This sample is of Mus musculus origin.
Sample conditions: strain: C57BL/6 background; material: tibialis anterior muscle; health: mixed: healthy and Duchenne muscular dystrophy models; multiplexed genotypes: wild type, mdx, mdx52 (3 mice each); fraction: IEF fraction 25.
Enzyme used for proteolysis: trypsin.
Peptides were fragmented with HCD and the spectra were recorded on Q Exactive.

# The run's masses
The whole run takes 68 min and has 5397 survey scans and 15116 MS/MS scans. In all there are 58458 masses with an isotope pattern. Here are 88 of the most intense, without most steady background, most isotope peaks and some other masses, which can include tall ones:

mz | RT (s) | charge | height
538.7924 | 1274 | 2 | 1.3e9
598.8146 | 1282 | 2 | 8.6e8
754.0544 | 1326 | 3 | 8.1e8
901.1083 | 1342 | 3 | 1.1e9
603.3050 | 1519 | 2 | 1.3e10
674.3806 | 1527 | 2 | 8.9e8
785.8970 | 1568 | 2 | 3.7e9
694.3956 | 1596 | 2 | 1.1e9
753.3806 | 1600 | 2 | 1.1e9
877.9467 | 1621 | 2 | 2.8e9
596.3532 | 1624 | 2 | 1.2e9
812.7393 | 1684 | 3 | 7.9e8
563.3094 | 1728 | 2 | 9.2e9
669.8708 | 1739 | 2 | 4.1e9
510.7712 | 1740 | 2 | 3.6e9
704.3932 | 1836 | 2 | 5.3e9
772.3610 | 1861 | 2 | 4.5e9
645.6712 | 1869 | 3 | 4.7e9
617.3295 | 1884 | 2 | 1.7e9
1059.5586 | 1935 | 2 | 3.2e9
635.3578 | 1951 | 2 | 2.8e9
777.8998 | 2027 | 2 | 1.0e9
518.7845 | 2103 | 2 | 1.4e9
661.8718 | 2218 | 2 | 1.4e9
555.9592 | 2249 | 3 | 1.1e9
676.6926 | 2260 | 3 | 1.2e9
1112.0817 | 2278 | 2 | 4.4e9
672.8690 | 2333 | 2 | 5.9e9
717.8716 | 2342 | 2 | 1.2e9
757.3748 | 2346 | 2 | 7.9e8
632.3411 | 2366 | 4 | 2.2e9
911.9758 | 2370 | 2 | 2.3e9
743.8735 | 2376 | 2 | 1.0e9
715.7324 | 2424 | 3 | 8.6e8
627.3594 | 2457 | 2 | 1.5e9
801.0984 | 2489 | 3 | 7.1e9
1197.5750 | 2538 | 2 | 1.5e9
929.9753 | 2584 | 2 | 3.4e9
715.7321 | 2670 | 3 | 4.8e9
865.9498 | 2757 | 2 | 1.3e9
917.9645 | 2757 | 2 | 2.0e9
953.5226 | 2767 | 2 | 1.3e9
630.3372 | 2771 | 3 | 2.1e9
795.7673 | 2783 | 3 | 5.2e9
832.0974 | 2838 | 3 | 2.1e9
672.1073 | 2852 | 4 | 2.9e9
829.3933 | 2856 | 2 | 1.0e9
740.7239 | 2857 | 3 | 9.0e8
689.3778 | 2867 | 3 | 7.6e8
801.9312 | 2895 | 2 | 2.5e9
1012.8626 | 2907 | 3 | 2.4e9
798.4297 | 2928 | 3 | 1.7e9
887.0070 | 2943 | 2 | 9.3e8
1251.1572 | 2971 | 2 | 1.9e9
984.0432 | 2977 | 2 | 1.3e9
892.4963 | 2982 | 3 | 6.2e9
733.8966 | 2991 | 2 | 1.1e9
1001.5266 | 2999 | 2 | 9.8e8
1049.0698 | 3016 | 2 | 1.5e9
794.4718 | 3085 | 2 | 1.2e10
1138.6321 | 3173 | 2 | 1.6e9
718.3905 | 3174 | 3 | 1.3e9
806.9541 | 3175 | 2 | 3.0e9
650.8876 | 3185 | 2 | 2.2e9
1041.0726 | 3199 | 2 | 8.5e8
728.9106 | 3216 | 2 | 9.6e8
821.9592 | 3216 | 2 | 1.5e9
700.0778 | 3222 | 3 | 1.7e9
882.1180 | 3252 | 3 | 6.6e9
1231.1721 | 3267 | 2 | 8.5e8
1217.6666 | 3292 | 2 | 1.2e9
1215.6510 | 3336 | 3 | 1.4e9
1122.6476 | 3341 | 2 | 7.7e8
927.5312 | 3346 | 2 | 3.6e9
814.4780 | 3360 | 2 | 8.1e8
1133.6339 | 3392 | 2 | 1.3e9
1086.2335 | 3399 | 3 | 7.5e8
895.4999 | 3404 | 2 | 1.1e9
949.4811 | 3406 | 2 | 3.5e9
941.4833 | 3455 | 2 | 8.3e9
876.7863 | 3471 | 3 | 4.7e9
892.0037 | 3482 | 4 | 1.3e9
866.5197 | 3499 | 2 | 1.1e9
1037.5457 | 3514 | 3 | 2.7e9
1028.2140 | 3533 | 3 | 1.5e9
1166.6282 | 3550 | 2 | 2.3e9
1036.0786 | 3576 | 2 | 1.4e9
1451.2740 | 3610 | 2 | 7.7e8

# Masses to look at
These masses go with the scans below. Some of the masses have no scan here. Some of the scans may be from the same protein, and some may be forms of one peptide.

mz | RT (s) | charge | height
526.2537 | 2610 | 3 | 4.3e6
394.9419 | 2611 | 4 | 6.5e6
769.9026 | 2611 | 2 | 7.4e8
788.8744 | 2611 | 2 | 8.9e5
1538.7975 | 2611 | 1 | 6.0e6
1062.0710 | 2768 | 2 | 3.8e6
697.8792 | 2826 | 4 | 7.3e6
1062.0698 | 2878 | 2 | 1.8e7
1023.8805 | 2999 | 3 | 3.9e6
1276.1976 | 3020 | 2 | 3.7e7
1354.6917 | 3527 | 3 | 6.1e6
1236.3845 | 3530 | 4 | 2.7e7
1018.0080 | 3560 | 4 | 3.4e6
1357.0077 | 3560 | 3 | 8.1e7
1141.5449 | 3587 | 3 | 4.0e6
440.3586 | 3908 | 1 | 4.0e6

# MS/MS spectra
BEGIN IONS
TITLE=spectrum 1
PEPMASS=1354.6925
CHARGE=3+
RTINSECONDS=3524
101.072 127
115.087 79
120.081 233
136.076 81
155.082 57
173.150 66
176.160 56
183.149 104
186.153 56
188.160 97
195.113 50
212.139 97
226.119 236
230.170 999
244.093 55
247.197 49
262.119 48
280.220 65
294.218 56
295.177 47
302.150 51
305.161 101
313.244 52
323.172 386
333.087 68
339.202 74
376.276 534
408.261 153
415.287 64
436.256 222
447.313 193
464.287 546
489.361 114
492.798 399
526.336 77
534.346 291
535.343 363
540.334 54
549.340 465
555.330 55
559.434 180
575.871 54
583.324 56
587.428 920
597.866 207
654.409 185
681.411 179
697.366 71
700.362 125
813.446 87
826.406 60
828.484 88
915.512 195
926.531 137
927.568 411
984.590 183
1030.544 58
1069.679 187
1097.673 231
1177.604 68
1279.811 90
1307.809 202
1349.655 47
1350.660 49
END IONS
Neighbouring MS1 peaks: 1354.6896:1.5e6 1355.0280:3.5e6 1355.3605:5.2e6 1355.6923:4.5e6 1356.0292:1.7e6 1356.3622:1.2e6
Ions assigned: 376.276 y1 +K[TMT6plex] | 447.313 y2 +A | 534.346 y3 +S | 681.411 y4 +F | 828.484 y5 +F | 915.512 y6 +S | 1030.544 y7 +D | 1177.604 y8 +F | 1349.655 y10 +GD | 587.428 b1 +[TMT6plex]-K[TMT6plex] | 294.218 b1^2+ | 927.568 b4 +PQN[Deamidated] | 464.287 b4^2+ | 984.590 b5 +G | 492.798 b5^2+ | 1097.673 b6 +I | 549.340 b6^2+ | 597.866 b7^2+ +P | 1307.809 b8 +L | 654.409 b8^2+ | 540.334 b6-H2O^2+ | 559.434 a1 | 1069.679 a6 | 1279.811 a8 | 195.113 int. PP | 226.119 int. PQ | 244.093 int. QN[Deamidated] | 262.119 int. FN | 323.172 int. PPQ | 333.087 int. C[Carbamidomethyl]GD | 339.202 int. PQI | 436.256 int. LPPQ | 583.324 int. PPQIF | 697.366 int. PPQIFN | 101.072 imm Q | 120.081 imm F | 136.076 imm Y | 230.170 whole tag | 1350.660 y10 iso1
Putative peptide: [TMT6plex]-K[TMT6plex]PQN[Deamidated]GIPLPPQIFNEEQYC[Carbamidomethyl]GDFDSFFSAK[TMT6plex]
Confidence: probable
Protein: SH3 domain-binding glutamic acid-rich protein (Sh3bgr, Q9WUZ7)

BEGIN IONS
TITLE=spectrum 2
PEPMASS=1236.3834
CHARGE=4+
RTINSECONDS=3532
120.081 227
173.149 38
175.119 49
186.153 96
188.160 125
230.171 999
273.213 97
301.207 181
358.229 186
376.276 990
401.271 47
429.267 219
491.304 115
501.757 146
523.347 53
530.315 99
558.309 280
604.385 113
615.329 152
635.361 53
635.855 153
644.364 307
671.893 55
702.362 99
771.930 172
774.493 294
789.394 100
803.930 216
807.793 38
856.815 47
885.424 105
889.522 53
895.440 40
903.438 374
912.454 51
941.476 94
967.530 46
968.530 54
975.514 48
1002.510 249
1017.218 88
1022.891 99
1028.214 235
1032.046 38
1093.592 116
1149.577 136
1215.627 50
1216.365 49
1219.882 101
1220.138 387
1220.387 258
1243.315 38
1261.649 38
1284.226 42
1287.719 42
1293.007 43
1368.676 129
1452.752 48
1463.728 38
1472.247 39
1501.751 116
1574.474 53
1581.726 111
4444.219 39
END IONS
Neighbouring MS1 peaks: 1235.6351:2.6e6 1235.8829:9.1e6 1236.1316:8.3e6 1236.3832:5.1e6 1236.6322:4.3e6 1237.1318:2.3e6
Ions assigned: 376.276 y1 +K[TMT6plex] | 491.304 y2 +D | 604.385 y3 +I | 774.493 y5 +GI | 889.522 y6 +D | 1287.719 y9 +QNR | 644.364 y9^2+ | 967.530 y15^2+ | 1032.046 y16^2+ +E | 1284.226 y18^2+ +FK[TMT6plex] | 301.207 b1 +[TMT6plex]-A | 358.229 b2 +G | 429.267 b3 +A | 558.309 b4 +E | 615.329 b5 +G | 702.362 b6 +S | 789.394 b7 +S | 903.438 b8 +N | 1002.510 b9 +V | 1149.577 b10 +F | 635.361 y9-H2O^2+ | 635.855 y9-NH3^2+ | 885.424 b8-H2O | 273.213 a1 | 401.271 a3 | 530.315 a4 | 120.081 imm F | 230.171 whole tag
Putative peptide: [TMT6plex]-AGAEGSSNVFSM[Oxidation]FDQTQIQEFK[TMT6plex]EAFTVIDQNRDGIIDK[TMT6plex] picked at isotope +3
Confidence: probable
Also possible: [TMT6plex]-AGAEGSSNVFSM[Oxidation]FDQ[Deamidated]TQIQEFK[TMT6plex]EAFTVIDQNRDGIIDK[TMT6plex] picked at isotope +2, unlikely
Either deamidation, or the instrument picked a heavier isotope.
Protein: Myosin regulatory light chain 11 (Myl11, P97457)

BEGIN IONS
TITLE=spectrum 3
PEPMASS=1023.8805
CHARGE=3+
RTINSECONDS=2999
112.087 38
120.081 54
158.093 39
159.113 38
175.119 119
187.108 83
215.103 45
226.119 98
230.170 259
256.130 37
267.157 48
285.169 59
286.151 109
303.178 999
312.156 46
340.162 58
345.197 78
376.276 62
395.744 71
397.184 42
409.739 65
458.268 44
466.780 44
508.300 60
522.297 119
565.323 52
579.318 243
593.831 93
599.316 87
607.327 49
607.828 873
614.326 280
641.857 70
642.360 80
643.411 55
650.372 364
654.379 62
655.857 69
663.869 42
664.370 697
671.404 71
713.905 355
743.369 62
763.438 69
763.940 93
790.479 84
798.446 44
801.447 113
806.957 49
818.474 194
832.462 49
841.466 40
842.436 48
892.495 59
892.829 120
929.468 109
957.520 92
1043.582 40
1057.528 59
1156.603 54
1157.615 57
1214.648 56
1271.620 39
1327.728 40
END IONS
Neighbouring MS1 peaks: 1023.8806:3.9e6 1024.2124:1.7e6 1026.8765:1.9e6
Ions assigned: 175.119 y1 +R | 303.178 y2 +Q | 614.326 y5 +PVD | 743.369 y6 +E | 842.436 y7 +V | 929.468 y8 +S | 1057.528 y9 +Q | 1156.603 y10 +V | 1271.620 y11 +D | 345.197 b1 +[TMT6plex]-D | 671.404 b4 +RAV | 818.474 b5 +F | 409.739 b5^2+ | 458.268 b6^2+ +P | 1043.582 b7 +Q | 522.297 b7^2+ | 579.318 b8^2+ +N | 1214.648 b9 +G | 607.828 b9^2+ | 1327.728 b10 +L | 664.370 b10^2+ | 713.905 b11^2+ +V | 763.438 b12^2+ +V | 806.957 b13^2+ +S | 957.520 b16^2+ +SVD | 158.093 y1-NH3 | 285.169 y2-H2O | 286.151 y2-NH3 | 654.379 b4-NH3 | 801.447 b5-NH3 | 599.316 b9-NH3^2+ | 655.857 b10-NH3^2+ | 798.446 b13-NH3^2+ | 841.466 b14-H2O^2+ | 643.411 a4 | 790.479 a5 | 159.113 int. VS-CO | 187.108 int. VS | 215.103 int. VD | 226.119 int. PQ | 312.156 int. PVD | 340.162 int. PQN | 397.184 int. PQNG | 112.087 imm R-NH3 | 120.081 imm F | 230.170 whole tag | 763.940 b12^2+ iso1 | 1157.615 y10 iso1
Putative peptide: [TMT6plex]-DRAVFPQNGLVVSSVDVQSVEPVDQR
Confidence: confident
Protein: Major vault protein (Mvp, Q9EQK5)

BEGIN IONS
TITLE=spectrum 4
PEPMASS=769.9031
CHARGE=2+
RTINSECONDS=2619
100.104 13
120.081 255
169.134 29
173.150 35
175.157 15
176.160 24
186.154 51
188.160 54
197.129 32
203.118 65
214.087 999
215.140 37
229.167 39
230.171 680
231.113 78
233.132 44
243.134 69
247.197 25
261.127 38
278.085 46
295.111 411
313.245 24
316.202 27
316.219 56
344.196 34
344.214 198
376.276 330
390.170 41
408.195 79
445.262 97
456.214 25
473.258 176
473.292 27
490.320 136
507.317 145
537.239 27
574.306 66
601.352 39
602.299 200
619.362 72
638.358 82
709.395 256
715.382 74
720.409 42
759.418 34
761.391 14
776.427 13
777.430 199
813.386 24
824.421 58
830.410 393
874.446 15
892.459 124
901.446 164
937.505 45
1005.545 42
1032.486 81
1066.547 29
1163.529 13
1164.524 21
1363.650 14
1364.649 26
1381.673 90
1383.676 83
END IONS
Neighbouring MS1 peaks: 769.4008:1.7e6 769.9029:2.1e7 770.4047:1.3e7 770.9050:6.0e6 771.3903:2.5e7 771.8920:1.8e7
Ions assigned: 376.276 y1 +K[TMT6plex] | 507.317 y2 +M | 638.358 y3 +M | 709.395 y4 +A | 824.421 y5 +D | 937.505 y6 +L | 1066.547 y7 +E | 344.214 b1 +[TMT6plex]-N | 473.258 b2 +E | 602.299 b3 +E | 715.382 b4 +L | 830.410 b5 +D | 901.446 b6 +A | 1032.486 b7 +M | 1163.529 b8 +M | 813.386 b5-NH3 | 316.219 a1 | 445.262 a2 | 574.306 a3 | 761.391 precursor-NH3^2+ | 230.171 whole tag
Putative peptide: [TMT6plex]-NEELDAMMK[TMT6plex]
Confidence: confident
Protein: Myosin regulatory light chain 11 (Myl11, P97457)

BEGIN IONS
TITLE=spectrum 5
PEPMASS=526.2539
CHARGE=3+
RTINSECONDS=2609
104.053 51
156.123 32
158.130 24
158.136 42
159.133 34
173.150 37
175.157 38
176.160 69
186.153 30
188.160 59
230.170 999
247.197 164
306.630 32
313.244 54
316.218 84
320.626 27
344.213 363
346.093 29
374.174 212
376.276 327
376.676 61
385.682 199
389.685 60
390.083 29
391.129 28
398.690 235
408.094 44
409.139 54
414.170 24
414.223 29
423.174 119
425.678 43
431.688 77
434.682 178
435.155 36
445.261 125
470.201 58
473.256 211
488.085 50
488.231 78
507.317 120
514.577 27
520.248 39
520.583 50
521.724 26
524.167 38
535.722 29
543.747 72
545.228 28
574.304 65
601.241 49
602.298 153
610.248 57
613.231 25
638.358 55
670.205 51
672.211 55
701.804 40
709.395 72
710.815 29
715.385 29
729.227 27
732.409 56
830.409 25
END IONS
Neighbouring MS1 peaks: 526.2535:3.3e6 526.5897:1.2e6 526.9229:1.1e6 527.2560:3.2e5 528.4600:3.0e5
Relative to scan 4, this peptide measures about 37.95 Da heavier. The peaks in common include that scan's b1, b2, b3, b4, y1, y2, y3 and y4.
Ions assigned: 376.276 y1 +K[TMT6plex] | 507.317 y2 +M | 638.358 y3 +M | 709.395 y4 +A | 431.688 y5^2+ +D[Cation:Ca] | 488.231 y6^2+ +L | 344.213 b1 +[TMT6plex]-N | 473.256 b2 +E | 602.298 b3 +E | 715.385 b4 +L | 423.174 y5-NH3^2+ | 543.747 y7-H2O^2+ | 316.218 a1 | 445.261 a2 | 574.304 a3 | 520.248 precursor-H2O^3+ | 520.583 precursor-NH3^3+ | 104.053 imm M | 230.170 whole tag
Putative peptide: [TMT6plex]-NEELDAMMK[TMT6plex] with a calcium ion in place of two protons (+37.947 Da) (unlocalised)
Confidence: probable
Protein: Myosin regulatory light chain 11 (Myl11, P97457)

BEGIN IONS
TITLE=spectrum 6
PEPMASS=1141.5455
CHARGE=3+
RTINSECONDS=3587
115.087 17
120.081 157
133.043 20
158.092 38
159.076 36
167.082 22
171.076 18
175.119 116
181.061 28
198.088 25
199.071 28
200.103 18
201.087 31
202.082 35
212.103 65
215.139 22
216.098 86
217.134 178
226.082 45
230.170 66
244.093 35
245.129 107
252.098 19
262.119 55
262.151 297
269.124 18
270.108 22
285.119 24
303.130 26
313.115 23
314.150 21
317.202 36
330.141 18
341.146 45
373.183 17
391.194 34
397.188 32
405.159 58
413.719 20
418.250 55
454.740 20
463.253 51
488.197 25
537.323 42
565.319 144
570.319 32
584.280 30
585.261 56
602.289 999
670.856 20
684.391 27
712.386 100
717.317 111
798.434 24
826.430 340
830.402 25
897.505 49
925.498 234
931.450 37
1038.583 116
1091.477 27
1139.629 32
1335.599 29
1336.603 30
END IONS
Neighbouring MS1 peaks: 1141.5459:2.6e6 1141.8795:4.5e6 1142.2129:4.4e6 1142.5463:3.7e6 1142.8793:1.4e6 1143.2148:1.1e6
Ions assigned: 175.119 y1 +R | 262.151 y2 +S | 391.194 y3 +E | 602.289 y5 +PN | 717.317 y6 +D | 830.402 y7 +I | 931.450 y8 +T | 1091.477 y9 +C[Carbamidomethyl] | 1335.599 y11 +PF | 317.202 b1 +[TMT6plex]-S | 418.250 b2 +T | 565.319 b3 +F | 712.386 b4 +F | 826.430 b5 +N | 925.498 b6 +V | 1038.583 b7 +L | 1139.629 b8 +T | 158.092 y1-NH3 | 373.183 y3-H2O | 584.280 y5-H2O | 585.261 y5-NH3 | 537.323 a3 | 684.391 a4 | 798.434 a5 | 897.505 a6 | 159.076 int. AS | 198.088 int. TN-H2O | 200.103 int. QA | 201.087 int. AE | 202.082 int. NS | 212.103 int. PN | 215.139 int. LT | 216.098 int. TN | 217.134 int. FP-CO | 226.082 int. EN-H2O | 244.093 int. EN | 245.129 int. FP | 262.119 int. FN | 285.119 int. TNS-H2O | 303.130 int. TNS | 330.141 int. NSQ | 341.146 int. PNE | 405.159 int. PFC[Carbamidomethyl] | 120.081 imm F | 133.043 imm C(cam) | 230.170 whole tag | 1336.603 y11 iso1
Putative peptide: [TMT6plex]-STFFNVLTNSQASAENFPFC[Carbamidomethyl]TIDPNESR
Confidence: confident
Protein: Obg-like ATPase 1 (Ola1, Q9CZ30)

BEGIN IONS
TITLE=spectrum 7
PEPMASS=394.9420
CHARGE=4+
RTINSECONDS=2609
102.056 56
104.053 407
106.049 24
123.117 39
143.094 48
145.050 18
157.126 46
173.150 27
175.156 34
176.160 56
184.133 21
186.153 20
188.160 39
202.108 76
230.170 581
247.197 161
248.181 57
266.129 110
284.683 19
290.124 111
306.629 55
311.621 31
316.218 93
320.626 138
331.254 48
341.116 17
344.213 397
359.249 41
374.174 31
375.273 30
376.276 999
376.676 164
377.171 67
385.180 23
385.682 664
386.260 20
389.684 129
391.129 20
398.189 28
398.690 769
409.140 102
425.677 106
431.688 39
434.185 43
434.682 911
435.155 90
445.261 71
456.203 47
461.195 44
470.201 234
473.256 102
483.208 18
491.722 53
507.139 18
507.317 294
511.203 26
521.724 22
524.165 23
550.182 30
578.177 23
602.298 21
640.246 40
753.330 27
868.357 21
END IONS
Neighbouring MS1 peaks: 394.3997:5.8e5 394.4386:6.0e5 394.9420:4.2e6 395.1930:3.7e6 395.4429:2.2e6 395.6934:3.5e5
The same neutral mass as scan 5, at another charge and at about the same time. A modification may sit on another residue here, which would move the fragments between the two sites. Shared peaks include scan 5's b1, y1 and y2.
Ions assigned: 376.276 y1 +K[TMT6plex] | 507.317 y2 +M | 344.213 b1 +[TMT6plex]-N | 511.203 b2 +E[Cation:Ca] | 640.246 b3 +E | 753.330 b4 +L | 868.357 b5 +D | 359.249 y1-NH3 | 316.218 a1 | 483.208 a2 | 102.056 imm E | 104.053 imm M | 230.170 whole tag
Putative peptide: [TMT6plex]-NEELDAMMK[TMT6plex] and a calcium ion in place of two protons (+37.947 Da), position not fixed by the fragments
Confidence: probable
Protein: Myosin regulatory light chain 11 (Myl11, P97457)

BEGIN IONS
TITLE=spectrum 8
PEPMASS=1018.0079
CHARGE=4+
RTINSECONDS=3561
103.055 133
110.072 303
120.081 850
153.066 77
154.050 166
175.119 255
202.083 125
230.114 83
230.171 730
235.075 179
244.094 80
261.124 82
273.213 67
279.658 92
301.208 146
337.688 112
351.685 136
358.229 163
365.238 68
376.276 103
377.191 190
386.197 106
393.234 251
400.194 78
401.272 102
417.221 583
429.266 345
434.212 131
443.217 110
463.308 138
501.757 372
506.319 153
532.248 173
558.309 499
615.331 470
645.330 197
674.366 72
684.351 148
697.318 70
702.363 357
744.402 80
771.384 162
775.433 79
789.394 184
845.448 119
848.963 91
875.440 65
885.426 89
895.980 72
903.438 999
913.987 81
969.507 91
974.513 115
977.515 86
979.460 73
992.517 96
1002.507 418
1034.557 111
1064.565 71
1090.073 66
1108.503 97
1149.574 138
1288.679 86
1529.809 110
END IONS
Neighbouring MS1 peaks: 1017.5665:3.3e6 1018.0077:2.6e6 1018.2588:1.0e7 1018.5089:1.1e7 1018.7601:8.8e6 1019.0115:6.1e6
Ions assigned: 175.119 y1 +R | 417.221 y3 +QN | 532.248 y4 +D | 645.330 y5 +I | 744.402 y6 +V | 845.448 y7 +T | 992.517 y8 +F | 775.433 y11^2+ +K[TMT6plex]EA | 848.963 y12^2+ +F | 977.515 y14^2+ +QE | 301.208 b1 +[TMT6plex]-A | 358.229 b2 +G | 429.266 b3 +A | 558.309 b4 +E | 615.331 b5 +G | 702.363 b6 +S | 789.394 b7 +S | 903.438 b8 +N | 1002.507 b9 +V | 1149.574 b10 +F | 400.194 y3-NH3 | 974.513 y8-H2O | 684.351 b6-H2O | 771.384 b7-H2O | 885.426 b8-H2O | 273.213 a1 | 401.272 a3 | 674.366 a6 | 875.440 a8 | 202.083 int. SN | 230.114 int. QT | 235.075 int. SM[Oxidation] | 244.094 int. DQ | 120.081 imm F | 230.171 whole tag
Putative peptide: [TMT6plex]-AGAEGSSNVFSM[Oxidation]FDQTQIQEFK[TMT6plex]EAFTVIDQNR
Confidence: confident
Protein: Myosin regulatory light chain 11 (Myl11, P97457)

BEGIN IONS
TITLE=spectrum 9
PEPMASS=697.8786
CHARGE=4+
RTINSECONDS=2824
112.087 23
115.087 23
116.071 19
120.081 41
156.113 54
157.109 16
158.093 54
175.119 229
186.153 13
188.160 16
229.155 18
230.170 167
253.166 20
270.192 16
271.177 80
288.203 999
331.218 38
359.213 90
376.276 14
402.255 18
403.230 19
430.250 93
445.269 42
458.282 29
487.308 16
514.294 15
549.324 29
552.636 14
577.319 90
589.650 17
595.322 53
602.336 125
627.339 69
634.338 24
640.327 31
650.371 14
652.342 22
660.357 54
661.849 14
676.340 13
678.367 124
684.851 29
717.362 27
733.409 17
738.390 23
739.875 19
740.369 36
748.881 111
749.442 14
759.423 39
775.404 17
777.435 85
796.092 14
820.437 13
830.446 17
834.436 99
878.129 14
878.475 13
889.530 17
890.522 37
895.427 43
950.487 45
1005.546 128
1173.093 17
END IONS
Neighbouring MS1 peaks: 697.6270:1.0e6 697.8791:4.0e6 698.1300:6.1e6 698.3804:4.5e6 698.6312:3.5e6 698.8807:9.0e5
Ions assigned: 175.119 y1 +R | 288.203 y2 +L | 403.230 y3 +D | 889.530 y5 +K[TMT6plex]E | 445.269 y5^2+ | 552.636 y12^3+ | 595.322 y13^3+ +Q | 359.213 b1 +[TMT6plex]-E | 430.250 b2 +A | 577.319 b3 +F | 678.367 b4 +T | 777.435 b5 +V | 890.522 b6 +I | 1005.546 b7 +D | 950.487 b15^2+ | 796.092 b17^3+ +K[TMT6plex]E | 834.436 b18^3+ +D | 157.109 y1-H2O | 158.093 y1-NH3 | 270.192 y2-H2O | 271.177 y2-NH3 | 660.357 b4-H2O | 759.423 b5-H2O | 331.218 a1 | 402.255 a2 | 549.324 a3 | 650.371 a4 | 749.442 a5 | 487.308 int. K[TMT6plex]E | 602.336 int. DK[TMT6plex]E | 717.362 int. DK[TMT6plex]ED | 112.087 imm R-NH3 | 120.081 imm F | 230.170 whole tag
Putative peptide: [TMT6plex]-EAFTVIDQN[Ammonia-loss]RDGIIDK[TMT6plex]EDLR
Confidence: possible
Also possible: [TMT6plex]-EAFTVIDQ[Ammonia-loss]NRDGIIDK[TMT6plex]EDLR, unlikely
Same sequence; the site is what is uncertain.
Protein: Myosin regulatory light chain 11 (Myl11, P97457), if the peptide is right

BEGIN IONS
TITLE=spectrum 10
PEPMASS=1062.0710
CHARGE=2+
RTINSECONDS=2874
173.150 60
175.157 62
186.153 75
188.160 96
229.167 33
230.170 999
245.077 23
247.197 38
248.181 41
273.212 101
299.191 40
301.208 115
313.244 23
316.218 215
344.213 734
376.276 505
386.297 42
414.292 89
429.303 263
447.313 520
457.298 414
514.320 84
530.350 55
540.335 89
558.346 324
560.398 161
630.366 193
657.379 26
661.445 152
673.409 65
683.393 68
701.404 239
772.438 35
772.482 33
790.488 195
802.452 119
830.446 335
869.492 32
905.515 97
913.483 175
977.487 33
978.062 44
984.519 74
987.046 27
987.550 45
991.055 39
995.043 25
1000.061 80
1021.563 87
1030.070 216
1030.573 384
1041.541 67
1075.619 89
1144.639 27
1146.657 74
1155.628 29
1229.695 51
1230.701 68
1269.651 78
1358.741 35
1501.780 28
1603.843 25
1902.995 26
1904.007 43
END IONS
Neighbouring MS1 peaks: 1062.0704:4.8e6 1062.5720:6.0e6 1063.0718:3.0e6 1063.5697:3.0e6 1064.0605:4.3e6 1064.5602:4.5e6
Ions assigned: 376.276 y1 +K[TMT6plex] | 447.313 y2 +A | 560.398 y3 +I | 661.445 y4 +T | 790.488 y5 +E | 905.515 y6 +D | 1075.619 y8 +GL | 1146.657 y9 +A | 344.213 b1 +[TMT6plex]-N | 457.298 b2 +L | 558.346 b3 +T | 701.404 b4 +E[Methyl] | 830.446 b5 +E | 977.487 b6 +M[Oxidation] | 772.482 y5-H2O | 1229.695 y10-CH4SO | 1358.741 y11-CH4SO | 540.335 b3-H2O | 683.393 b4-H2O | 913.483 b6-CH4SO | 984.519 b7-CH4SO | 1041.541 b8-CH4SO | 1269.651 b10-CH4SO | 316.218 a1 | 429.303 a2 | 530.350 a3 | 673.409 a4 | 802.452 a5 | 1030.070 precursor-CH4SO^2+ | 245.077 int. DE | 230.170 whole tag | 1030.573 precursor-CH4SO^2+ iso1 | 1230.701 y10-CH4SO iso1
Putative peptide: [TMT6plex]-NLTE[Methyl]EM[Oxidation]AGLDETIAK[TMT6plex]
Confidence: probable
Protein: Myosin-1 (Myh1, Q5SX40) (or a close relative)

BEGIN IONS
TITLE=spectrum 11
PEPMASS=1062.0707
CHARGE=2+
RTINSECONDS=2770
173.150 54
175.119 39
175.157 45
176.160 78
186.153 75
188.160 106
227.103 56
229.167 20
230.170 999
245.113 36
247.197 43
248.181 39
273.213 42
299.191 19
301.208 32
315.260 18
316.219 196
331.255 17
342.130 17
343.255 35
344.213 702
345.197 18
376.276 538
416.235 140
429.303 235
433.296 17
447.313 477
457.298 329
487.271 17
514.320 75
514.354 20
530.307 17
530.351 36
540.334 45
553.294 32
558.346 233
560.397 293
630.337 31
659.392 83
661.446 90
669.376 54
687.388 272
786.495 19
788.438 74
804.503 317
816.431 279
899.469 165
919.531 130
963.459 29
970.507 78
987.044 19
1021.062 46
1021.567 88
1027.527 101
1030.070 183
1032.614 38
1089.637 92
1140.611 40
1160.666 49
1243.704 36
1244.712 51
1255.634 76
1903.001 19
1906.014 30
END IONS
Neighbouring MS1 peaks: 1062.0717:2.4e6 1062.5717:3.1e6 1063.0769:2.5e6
Same precursor as scan 10, but 2 min earlier. A modification may sit on another residue here, which would move the fragments between the two sites. The peaks in common include that scan's b1, b2, b3, y1, y2, y3 and y4.
Ions assigned: 376.276 y1 +K[TMT6plex] | 447.313 y2 +A | 560.397 y3 +I | 661.446 y4 +T | 804.503 y5 +E[Methyl] | 919.531 y6 +D | 1032.614 y7 +L | 1089.637 y8 +G | 1160.666 y9 +A | 344.213 b1 +[TMT6plex]-N | 457.298 b2 +L | 558.346 b3 +T | 687.388 b4 +E | 816.431 b5 +E | 963.459 b6 +M[Oxidation] | 786.495 y5-H2O | 1243.704 y10-CH4SO | 540.334 b3-H2O | 669.376 b4-H2O | 899.469 b6-CH4SO | 970.507 b7-CH4SO | 1027.527 b8-CH4SO | 1140.611 b9-CH4SO | 1255.634 b10-CH4SO | 316.219 a1 | 429.303 a2 | 530.351 a3 | 659.392 a4 | 788.438 a5 | 1030.070 precursor-CH4SO^2+ | 227.103 int. E[Methyl]T-H2O | 245.113 int. E[Methyl]T | 230.170 whole tag | 1244.712 y10-CH4SO iso1
Putative peptide: [TMT6plex]-NLTEEM[Oxidation]AGLDE[Methyl]TIAK[TMT6plex]
Confidence: probable
Protein: Myosin-1 (Myh1, Q5SX40) (or a close relative)

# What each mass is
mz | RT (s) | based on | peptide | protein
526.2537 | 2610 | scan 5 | [TMT6plex]-NEELDAMMK[TMT6plex] and a calcium ion in place of two protons (+37.947 Da), position not fixed by the fragments | Myl11
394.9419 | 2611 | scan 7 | [TMT6plex]-NEELDAMMK[TMT6plex] with a calcium ion in place of two protons (+37.947 Da); the site is not settled | Myl11
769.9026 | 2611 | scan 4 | [TMT6plex]-NEELDAMMK[TMT6plex] | Myl11
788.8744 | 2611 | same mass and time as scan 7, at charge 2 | [TMT6plex]-NEELDAMMK[TMT6plex] with a calcium ion in place of two protons (+37.947 Da) (unlocalised) | Myl11
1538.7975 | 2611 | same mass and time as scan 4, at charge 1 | [TMT6plex]-NEELDAMMK[TMT6plex] | Myl11
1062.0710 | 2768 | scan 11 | [TMT6plex]-NLTEEM[Oxidation]AGLDE[Methyl]TIAK[TMT6plex] | Myh1 (or a close relative)
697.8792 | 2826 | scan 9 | [TMT6plex]-EAFTVIDQN[Ammonia-loss]RDGIIDK[TMT6plex]EDLR (only a guess) | Myl11, if the peptide is right
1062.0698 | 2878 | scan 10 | [TMT6plex]-NLTE[Methyl]EM[Oxidation]AGLDETIAK[TMT6plex] | Myh1 (or a close relative)
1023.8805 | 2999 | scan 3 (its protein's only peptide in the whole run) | [TMT6plex]-DRAVFPQNGLVVSSVDVQSVEPVDQR | Mvp (rests on one peptide)
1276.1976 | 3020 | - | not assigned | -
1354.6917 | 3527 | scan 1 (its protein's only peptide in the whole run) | [TMT6plex]-K[TMT6plex]PQN[Deamidated]GIPLPPQIFNEEQYC[Carbamidomethyl]GDFDSFFSAK[TMT6plex] | Sh3bgr (rests on one peptide)
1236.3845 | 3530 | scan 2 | [TMT6plex]-AGAEGSSNVFSM[Oxidation]FDQTQIQEFK[TMT6plex]EAFTVIDQNRDGIIDK[TMT6plex] picked at isotope +3 | Myl11
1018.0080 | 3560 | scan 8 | [TMT6plex]-AGAEGSSNVFSM[Oxidation]FDQTQIQEFK[TMT6plex]EAFTVIDQNR | Myl11
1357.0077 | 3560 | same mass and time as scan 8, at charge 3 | [TMT6plex]-AGAEGSSNVFSM[Oxidation]FDQTQIQEFK[TMT6plex]EAFTVIDQNR | Myl11
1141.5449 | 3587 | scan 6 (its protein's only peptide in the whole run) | [TMT6plex]-STFFNVLTNSQASAENFPFC[Carbamidomethyl]TIDPNESR | Ola1 (rests on one peptide)
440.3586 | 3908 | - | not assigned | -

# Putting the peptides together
- Scans 2, 4, 5, 7 and 8: 3 peptides of Myosin regulatory light chain 11 (Myl11, P97457). These scans cover residues 10-47 and 64-72 of its 169 residues. Scan 9 may belong here too.